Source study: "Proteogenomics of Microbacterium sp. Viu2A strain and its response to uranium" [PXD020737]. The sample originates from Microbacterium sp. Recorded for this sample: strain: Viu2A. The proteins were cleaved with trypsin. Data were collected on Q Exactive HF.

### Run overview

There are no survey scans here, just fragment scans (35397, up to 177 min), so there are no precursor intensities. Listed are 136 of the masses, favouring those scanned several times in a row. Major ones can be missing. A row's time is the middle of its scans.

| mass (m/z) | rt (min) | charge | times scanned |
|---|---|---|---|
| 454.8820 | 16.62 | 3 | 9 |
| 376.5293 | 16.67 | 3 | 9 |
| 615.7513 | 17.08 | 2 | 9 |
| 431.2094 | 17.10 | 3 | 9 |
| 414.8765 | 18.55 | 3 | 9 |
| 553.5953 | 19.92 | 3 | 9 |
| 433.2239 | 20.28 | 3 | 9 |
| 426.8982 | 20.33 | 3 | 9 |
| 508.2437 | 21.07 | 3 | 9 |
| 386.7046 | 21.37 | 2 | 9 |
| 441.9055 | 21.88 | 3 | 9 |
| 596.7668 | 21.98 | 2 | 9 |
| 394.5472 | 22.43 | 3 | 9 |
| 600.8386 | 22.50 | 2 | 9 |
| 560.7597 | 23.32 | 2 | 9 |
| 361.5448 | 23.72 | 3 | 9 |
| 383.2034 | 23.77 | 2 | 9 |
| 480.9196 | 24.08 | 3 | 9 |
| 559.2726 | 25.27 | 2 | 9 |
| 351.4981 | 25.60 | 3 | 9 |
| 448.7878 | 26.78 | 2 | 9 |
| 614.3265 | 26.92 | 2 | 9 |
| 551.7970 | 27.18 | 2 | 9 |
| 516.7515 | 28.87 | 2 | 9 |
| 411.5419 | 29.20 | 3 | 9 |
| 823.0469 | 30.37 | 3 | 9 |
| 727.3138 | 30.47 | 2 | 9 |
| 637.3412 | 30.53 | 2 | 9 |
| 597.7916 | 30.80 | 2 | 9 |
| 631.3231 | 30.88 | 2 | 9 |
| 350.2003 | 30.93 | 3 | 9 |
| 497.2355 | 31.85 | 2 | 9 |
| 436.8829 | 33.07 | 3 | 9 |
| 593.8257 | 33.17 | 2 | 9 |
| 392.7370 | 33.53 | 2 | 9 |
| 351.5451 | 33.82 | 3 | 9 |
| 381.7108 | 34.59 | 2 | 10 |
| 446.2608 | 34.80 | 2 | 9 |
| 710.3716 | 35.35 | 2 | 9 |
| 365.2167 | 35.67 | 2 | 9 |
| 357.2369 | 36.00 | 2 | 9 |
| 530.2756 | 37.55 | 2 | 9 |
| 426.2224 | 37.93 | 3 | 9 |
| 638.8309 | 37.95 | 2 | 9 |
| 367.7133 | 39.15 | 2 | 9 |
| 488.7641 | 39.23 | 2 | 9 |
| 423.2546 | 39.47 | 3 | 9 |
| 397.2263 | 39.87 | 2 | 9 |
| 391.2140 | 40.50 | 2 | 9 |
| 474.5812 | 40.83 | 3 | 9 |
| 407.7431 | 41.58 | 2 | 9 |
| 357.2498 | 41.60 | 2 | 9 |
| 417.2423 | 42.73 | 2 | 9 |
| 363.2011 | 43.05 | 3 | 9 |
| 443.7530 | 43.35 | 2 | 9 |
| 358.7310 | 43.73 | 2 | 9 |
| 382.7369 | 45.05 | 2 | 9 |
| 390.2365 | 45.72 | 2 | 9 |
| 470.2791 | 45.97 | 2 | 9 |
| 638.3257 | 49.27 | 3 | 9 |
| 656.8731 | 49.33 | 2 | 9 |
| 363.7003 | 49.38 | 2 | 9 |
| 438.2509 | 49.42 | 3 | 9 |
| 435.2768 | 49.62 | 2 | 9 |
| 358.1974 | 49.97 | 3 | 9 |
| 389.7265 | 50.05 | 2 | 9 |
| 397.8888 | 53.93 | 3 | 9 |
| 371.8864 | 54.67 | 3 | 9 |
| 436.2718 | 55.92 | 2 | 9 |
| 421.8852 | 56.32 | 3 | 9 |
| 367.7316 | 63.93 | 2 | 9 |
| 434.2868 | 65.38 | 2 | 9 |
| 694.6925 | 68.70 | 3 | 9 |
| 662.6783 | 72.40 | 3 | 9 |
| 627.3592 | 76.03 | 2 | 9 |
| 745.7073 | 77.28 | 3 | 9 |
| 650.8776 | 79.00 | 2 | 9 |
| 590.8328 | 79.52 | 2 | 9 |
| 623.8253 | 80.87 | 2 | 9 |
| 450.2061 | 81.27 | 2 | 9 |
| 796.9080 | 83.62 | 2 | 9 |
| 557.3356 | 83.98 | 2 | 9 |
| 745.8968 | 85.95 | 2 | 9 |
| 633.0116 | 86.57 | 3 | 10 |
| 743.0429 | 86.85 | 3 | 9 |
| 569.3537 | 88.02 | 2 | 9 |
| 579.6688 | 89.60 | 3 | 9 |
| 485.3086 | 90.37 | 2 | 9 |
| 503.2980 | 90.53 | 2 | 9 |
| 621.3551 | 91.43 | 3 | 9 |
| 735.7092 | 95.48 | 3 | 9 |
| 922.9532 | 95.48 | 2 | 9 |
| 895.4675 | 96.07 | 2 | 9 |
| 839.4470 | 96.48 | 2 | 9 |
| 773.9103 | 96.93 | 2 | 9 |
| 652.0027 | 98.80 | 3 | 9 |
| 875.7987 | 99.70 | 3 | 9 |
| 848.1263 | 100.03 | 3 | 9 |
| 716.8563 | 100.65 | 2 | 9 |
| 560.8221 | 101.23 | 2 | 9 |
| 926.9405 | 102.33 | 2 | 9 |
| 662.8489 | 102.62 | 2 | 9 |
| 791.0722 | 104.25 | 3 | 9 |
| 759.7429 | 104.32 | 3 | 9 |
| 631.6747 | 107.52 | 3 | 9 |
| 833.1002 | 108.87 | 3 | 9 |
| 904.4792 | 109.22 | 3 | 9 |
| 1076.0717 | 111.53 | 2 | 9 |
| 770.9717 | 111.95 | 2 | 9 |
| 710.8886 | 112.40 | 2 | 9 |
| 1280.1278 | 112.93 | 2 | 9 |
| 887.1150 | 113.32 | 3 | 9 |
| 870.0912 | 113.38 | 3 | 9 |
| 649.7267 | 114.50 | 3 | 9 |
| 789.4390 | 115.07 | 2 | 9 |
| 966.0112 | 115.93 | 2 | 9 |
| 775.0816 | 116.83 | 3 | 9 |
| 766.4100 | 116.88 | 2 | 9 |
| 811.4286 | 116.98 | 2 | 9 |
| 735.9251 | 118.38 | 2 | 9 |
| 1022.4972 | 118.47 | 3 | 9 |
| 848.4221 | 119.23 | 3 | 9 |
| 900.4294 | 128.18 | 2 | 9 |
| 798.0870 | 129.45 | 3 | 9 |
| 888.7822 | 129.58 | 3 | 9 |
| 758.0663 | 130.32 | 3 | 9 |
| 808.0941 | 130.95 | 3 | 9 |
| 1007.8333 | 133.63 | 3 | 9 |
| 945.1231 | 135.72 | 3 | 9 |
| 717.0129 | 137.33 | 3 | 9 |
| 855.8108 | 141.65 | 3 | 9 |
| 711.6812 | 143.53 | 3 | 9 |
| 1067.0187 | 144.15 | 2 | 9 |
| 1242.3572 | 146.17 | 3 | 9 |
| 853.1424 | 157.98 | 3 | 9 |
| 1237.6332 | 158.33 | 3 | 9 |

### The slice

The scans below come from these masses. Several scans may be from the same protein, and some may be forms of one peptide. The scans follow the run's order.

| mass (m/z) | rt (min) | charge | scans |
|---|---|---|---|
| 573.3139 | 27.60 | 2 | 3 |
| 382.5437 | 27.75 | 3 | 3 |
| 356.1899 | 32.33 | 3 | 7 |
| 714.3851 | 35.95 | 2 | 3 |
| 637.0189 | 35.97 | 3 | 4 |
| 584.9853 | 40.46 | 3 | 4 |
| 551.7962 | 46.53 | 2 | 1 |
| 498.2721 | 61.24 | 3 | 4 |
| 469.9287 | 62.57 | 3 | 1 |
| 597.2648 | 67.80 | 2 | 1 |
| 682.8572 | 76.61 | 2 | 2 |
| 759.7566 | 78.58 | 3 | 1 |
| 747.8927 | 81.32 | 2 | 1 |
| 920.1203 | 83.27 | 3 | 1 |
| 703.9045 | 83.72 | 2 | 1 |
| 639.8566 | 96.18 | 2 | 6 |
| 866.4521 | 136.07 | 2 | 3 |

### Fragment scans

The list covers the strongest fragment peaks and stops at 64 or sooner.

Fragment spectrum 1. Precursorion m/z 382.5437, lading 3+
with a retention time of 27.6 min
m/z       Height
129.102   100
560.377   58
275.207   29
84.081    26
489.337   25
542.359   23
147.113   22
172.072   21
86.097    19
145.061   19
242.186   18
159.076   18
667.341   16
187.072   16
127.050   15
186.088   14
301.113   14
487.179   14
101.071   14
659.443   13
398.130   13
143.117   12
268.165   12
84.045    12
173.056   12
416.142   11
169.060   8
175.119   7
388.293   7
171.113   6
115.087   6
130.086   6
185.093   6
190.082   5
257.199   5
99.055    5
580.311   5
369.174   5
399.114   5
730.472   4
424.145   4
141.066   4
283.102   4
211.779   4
Assigned peaks:
y1 +K	147.113
y2 +K	275.207
y3 +L	388.293
y4 +T	489.337
y5 +A	560.377
y6 +V	659.443
y7 +A	730.472
b2 +N[Deamidated]G	173.056
b3 +Q	301.113
b4 +D	416.142
b5 +A	487.179
y1-H2O	129.102
y1-NH3	130.086
y2-H2O	257.199
y5-H2O	542.359
b3-H2O	283.102
b4-H2O	398.130
b4-NH3	399.114
a2	145.061
internal AV-CO	143.117
internal DA-CO	159.076
internal AV	171.113
internal GQ	186.088
internal DA	187.072
internal LK	242.186
immonium Q-NH3	84.045
immonium K-NH3	84.081
immonium L/I	86.097
immonium Q	101.071
First choice: N[Deamidated]GQDAVATLKK
How sure: fairly confident
Other contenders: none in contention

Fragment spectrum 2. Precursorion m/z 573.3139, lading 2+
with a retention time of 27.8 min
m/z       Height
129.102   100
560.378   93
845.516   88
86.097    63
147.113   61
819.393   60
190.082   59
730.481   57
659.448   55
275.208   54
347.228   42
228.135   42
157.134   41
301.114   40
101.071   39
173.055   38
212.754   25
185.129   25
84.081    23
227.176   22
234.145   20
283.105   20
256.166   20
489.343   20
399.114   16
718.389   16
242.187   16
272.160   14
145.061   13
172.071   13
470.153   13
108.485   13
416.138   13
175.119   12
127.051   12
The same neutral mass as scan 1, at another charge and at about the same time. Shared peaks include that scan's b3, b4, y1, y2, y4, y5, y6 and y7.
Assigned peaks:
y1 +K	147.113
y2 +K	275.208
y4 +TL	489.343
y5 +A	560.378
y6 +V	659.448
y7 +A	730.481
y8 +D	845.516
b2 +N[Deamidated]G	173.055
b3 +Q	301.114
b4 +D	416.138
y1-H2O	129.102
b3-H2O	283.105
b4-NH3	399.114
b5-NH3	470.153
a2	145.061
internal LK	242.187
internal VAT	272.160
immonium K-NH3	84.081
immonium L/I	86.097
immonium Q	101.071
First choice: N[Deamidated]GQDAVATLKK
How sure: fairly confident
Other contenders: NGQ[Deamidated]DAVATLKK, doubtful

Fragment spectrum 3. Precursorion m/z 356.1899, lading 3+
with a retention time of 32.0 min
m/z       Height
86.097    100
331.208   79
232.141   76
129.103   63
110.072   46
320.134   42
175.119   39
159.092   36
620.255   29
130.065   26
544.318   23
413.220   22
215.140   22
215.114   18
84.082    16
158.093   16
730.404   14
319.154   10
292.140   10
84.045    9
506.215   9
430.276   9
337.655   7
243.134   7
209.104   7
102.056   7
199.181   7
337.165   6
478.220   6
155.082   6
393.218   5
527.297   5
Assigned peaks:
y1 +R	175.119
y2 +G	232.141
y3 +V	331.208
y4 +V	430.276
y5 +N	544.318
y6 +W	730.404
b3 +QAH	337.165
y1-NH3	158.093
y2-NH3	215.114
y5-NH3	527.297
b3-H2O	319.154
b3-NH3	320.134
b4-NH3	506.215
b5-NH3	620.255
internal AH	209.104
immonium Q-NH3	84.045
immonium H	110.072
immonium W	159.092
First choice: QAHWNVVGR
How sure: confident
Other contenders: none in contention

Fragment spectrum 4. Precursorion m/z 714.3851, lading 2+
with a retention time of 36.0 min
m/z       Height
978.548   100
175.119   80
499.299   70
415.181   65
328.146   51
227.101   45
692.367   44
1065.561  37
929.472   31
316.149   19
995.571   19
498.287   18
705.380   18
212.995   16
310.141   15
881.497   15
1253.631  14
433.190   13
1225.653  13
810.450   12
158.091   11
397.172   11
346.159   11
Assigned peaks:
y1 +R	175.119
y5	499.299
y10	995.571
y10^2+	498.287
b3 +[Acetyl]-TTT	346.159
b4 +S	433.190
b9	929.472
b13	1253.631
y1-NH3	158.091
y8-NH3	810.450
y9-NH3	881.497
y10-NH3	978.548
y11-NH3	1065.561
b2-H2O	227.101
b3-H2O	328.146
b4-H2O	415.181
a13	1225.653
precursor-H2O^2+	705.380
First choice: [Acetyl]-TTTSPAATRPGGLR
How sure: fairly confident
Other contenders: none in contention

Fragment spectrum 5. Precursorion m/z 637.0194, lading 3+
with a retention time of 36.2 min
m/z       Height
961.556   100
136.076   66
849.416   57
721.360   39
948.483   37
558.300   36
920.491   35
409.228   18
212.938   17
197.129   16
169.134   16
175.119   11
Assigned peaks:
y1 +R	175.119
y3 +PH	409.228
y8	961.556
b6	558.300
b7 +Y	721.360
b8 +Q	849.416
b9 +V	948.483
a9	920.491
internal VP-CO	169.134
internal VP	197.129
immonium Y	136.076
First choice: RVGGSTYQVPVEVKPHR
How sure: fairly confident
Other contenders: none in contention

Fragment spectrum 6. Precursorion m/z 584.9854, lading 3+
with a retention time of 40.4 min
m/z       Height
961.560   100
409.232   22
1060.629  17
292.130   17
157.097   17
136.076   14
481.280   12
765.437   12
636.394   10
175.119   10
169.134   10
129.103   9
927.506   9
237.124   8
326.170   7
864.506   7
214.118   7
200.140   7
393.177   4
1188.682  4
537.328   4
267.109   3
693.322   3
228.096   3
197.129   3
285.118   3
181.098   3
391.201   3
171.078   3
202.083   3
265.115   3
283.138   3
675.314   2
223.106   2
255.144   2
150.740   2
Against scan 5, this peptide measures about 156.10 Da lighter. Recurring here: that scan's y1, y3 and y8. Shifted by that mass: that scan's b8 to 693.322 (b7 here).
Assigned peaks:
y1 +R	175.119
y3 +PH	409.232
y4 +K	537.328
y5 +V	636.394
y6 +E	765.437
y7 +V	864.506
y8 +P	961.560
y8^2+	481.280
y9 +V	1060.629
y10 +Q	1188.682
b2 +VG	157.097
b3 +G	214.118
b7	693.322
b4-H2O	283.138
b7-H2O	675.314
a2	129.103
internal VP-CO	169.134
internal VP	197.129
internal GGS	202.083
internal YQ	292.130
internal PVE	326.170
internal YQV	391.201
internal TYQ	393.177
immonium Y	136.076
First choice: VGGSTYQVPVEVKPHR
How sure: confident
Other contenders: none in contention

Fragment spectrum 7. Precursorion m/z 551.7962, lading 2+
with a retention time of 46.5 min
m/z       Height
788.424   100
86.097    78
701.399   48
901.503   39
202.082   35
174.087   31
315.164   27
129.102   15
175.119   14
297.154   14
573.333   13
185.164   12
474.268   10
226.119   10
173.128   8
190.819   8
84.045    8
Assigned peaks:
y1 +R	175.119
y4 +EAV	474.268
y5 +V	573.333
y7 +GA	701.399
y8 +S	788.424
y9 +L	901.503
b2 +NS	202.082
b3 +L	315.164
b3-H2O	297.154
a2	174.087
immonium E-H2O	84.045
immonium L/I	86.097
First choice: NSLSGAVEAVR
How sure: confident
Other contenders: none in contention

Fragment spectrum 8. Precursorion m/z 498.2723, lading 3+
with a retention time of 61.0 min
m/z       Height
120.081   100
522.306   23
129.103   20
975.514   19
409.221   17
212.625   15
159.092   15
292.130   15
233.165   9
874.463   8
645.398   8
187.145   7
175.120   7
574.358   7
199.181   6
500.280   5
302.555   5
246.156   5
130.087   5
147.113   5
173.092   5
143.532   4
Assigned peaks:
y1 +K	147.113
y5	574.358
y6 +A	645.398
y8 +ND	874.463
y9 +T	975.514
b3 +SGF	292.130
y1-H2O	129.103
y1-NH3	130.087
immonium F	120.081
First choice: SGFILTNDADLAKK
How sure: fairly confident
Other contenders: none in contention

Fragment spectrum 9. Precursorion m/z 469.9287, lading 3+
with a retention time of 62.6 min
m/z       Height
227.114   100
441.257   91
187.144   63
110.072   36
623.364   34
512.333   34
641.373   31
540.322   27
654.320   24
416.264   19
Assigned peaks:
y2 +HA	227.114
y6	654.320
b5	441.257
b6 +V	540.322
b7 +T	641.373
b7-H2O	623.364
a6	512.333
immonium H	110.072
First choice: RAGVGVTLNEALHA
How sure: fairly confident
Other contenders: none in contention

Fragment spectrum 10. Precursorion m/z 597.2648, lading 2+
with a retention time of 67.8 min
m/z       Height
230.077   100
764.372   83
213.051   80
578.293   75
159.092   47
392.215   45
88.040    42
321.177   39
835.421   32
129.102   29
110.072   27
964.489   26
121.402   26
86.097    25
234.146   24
Assigned peaks:
y2 +SK	234.146
y3 +S	321.177
y4 +A	392.215
y5 +W	578.293
y6 +W	764.372
b2 +DN	230.077
y1-H2O	129.102
b2-NH3	213.051
a1	88.040
immonium W	159.092
First choice: DNEAWWASSK
How sure: confident
Other contenders: none in contention

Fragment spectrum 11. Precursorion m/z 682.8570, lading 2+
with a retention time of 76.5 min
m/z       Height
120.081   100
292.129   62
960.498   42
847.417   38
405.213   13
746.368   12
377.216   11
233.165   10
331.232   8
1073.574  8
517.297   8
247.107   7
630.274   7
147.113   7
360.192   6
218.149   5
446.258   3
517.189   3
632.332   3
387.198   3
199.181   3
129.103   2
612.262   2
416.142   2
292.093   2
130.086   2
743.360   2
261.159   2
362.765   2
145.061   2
Against scan 8, this peptide measures about 128.10 Da lighter. The peaks in common include that scan's b3 and y1. Moved by the same mass: that scan's y5 to 446.258 (y4 here), y6 to 517.297 (y5 here), y8 to 746.368 (y7 here), y9 to 847.417 (y8 here).
Assigned peaks:
y1 +K	147.113
y2 +A	218.149
y3 +L	331.232
y4 +D	446.258
y5 +A	517.297
y6 +D	632.332
y7 +N	746.368
y8 +T	847.417
y9 +L	960.498
y10 +I	1073.574
b2 +SG	145.061
b3 +F	292.129
b4 +I	405.213
y1-H2O	129.103
y1-NH3	130.086
b4-H2O	387.198
a4	377.216
internal FI-CO	233.165
internal FI	261.159
internal NDAD	416.142
immonium F	120.081
First choice: SGFILTNDADLAK
How sure: confident
Other contenders: none in contention

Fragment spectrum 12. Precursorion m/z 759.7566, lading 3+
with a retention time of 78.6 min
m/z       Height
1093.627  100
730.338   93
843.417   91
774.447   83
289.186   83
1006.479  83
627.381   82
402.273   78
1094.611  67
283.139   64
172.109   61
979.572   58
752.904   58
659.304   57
Assigned peaks:
y3 +AAK	289.186
y4 +I	402.273
y9	979.572
y11 +GG	1093.627
b6	627.381
b7 +F	774.447
internal PGQ	283.139
First choice: KINTAVFPGQQGGPLMHVIAAK
How sure: fairly confident
Other contenders: none in contention

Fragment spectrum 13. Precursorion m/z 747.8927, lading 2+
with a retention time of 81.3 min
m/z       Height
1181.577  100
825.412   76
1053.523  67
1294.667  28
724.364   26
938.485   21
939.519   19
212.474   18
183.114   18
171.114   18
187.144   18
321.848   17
Assigned peaks:
y6	724.364
y7 +T	825.412
y9 +DL	1053.523
y11 +GA	1181.577
y12 +L	1294.667
b2-H2O	183.114
internal LG	171.114
First choice: VTLGADLTEGSLYR
How sure: fairly confident
Other contenders: none in contention

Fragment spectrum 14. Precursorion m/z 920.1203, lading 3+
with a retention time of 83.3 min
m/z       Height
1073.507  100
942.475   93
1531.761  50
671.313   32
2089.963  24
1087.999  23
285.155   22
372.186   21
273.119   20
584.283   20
Assigned peaks:
y6	584.283
y7 +S	671.313
y10 +GTL	942.475
y11 +M	1073.507
y24^2+	1087.999
internal SQG	273.119
internal QGV	285.155
internal SQGV	372.186
First choice: ISQGVVVGDGSDIGGGSSIMGTLSGGGTHR
How sure: tentative
Other contenders: none in contention

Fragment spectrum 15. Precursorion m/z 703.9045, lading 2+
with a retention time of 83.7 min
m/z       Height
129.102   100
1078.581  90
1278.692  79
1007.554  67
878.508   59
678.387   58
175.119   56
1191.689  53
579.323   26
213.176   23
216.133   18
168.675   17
Assigned peaks:
y1 +R	175.119
y5	579.323
y6 +V	678.387
y8 +SI	878.508
y9 +E	1007.554
y10 +A	1078.581
y11 +L	1191.689
y12 +S	1278.692
b2 +KS	216.133
First choice: KSLAESIVYGALR
How sure: confident
Other contenders: none in contention

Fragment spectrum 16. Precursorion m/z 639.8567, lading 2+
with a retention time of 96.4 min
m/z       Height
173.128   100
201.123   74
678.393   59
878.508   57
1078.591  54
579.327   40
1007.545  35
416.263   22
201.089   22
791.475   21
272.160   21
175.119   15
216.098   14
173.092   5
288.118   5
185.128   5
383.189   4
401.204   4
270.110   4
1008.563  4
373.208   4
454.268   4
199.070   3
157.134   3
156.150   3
Against scan 15, this peptide measures about 128.10 Da lighter. Recurring here: scan 15's y1, y5, y6, y8, y9 and y10.
Assigned peaks:
y1 +R	175.119
y4 +GAL	416.263
y5 +Y	579.327
y6 +V	678.393
y7 +I	791.475
y8 +S	878.508
y9 +E	1007.545
y10 +A	1078.591
b2 +SL	201.123
b3 +A	272.160
b4 +E	401.204
b4-H2O	383.189
a2	173.128
a4	373.208
internal LA-CO	157.134
internal AE-CO	173.092
internal LA	185.128
internal AE	201.089
internal AES-H2O	270.110
internal AES	288.118
First choice: SLAESIVYGALR
How sure: confident
Other contenders: none in contention

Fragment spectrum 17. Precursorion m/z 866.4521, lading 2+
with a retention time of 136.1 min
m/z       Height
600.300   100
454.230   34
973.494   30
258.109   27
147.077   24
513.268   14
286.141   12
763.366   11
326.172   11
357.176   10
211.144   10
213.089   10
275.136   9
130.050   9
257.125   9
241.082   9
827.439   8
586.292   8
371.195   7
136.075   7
Assigned peaks:
y1 +Q	147.077
y2 +Q	275.136
y5 +PDL	600.300
y6 +Y	763.366
y8 +PL	973.494
b3 +VDA	286.141
y1-NH3	130.050
y2-H2O	257.125
y2-NH3	258.109
y3-NH3	371.195
internal PL	211.144
internal PD	213.089
internal PDL	326.172
internal DLQ	357.176
internal PDLQ	454.230
internal PLYPD	586.292
immonium Y	136.075
First choice: VDALAAAFPLYPDLQQ
How sure: fairly confident
Other contenders: none in contention

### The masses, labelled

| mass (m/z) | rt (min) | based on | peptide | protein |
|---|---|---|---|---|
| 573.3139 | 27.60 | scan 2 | N[Deamidated]GQDAVATLKK (site uncertain) | rpsG |
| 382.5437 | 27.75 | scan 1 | N[Deamidated]GQDAVATLKK | rpsG |
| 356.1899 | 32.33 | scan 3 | QAHWNVVGR | DNA starvation/stationary phase protection protein (A0AAD3X3Y5) |
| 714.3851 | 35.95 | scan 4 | [Acetyl]-TTTSPAATRPGGLR | mtlA |
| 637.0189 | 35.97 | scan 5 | RVGGSTYQVPVEVKPHR | rpsG |
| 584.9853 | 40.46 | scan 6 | VGGSTYQVPVEVKPHR | rpsG |
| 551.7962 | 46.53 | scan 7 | NSLSGAVEAVR | dapD |
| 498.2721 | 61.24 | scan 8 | SGFILTNDADLAKK | Serine hydroxymethyltransferase (A0ACD4B882) |
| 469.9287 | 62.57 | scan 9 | RAGVGVTLNEALHA | dapD |
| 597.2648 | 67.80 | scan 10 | DNEAWWASSK | rfbB |
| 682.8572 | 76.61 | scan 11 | SGFILTNDADLAK | Serine hydroxymethyltransferase (A0ACD4B882) |
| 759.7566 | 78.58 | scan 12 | KINTAVFPGQQGGPLMHVIAAK | Serine hydroxymethyltransferase (A0ACD4B882) |
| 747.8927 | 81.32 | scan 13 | VTLGADLTEGSLYR | GntR family transcriptional regulator (A0AAJ6AMJ2) |
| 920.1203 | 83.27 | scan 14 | ISQGVVVGDGSDIGGGSSIMGTLSGGGTHR (uncertain) | dapD, if the peptide is right |
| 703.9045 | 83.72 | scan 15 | KSLAESIVYGALR | rpsG |
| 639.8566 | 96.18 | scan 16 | SLAESIVYGALR | rpsG |
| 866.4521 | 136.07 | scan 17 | VDALAAAFPLYPDLQQ | Serine hydroxymethyltransferase (A0ACD4B882) |

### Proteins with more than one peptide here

- Scans 1, 2, 5, 6, 15 and 16: 5 peptides of 30S ribosomal protein S7 (rpsG, A0ACD4B4C4, Microbacterium maritypicum). These scans cover residues 36-48, 54-64 and 79-95 of its 156 residues.
- Scans 7 and 9: 2 peptides of 2,3,4,5-tetrahydropyridine-2,6-dicarboxylate N-succinyltransferase (dapD, A0AAD3ZZT7, Microbacterium maritypicum). These scans cover residues 293-317 of its 317 residues. Scan 14 may belong here too.
- Scans 8, 11, 12 and 17: 4 peptides of Serine hydroxymethyltransferase (NMQ05_05625, A0ACD4B882, Microbacterium maritypicum). These scans cover residues 239-273 and 409-424 of its 424 residues.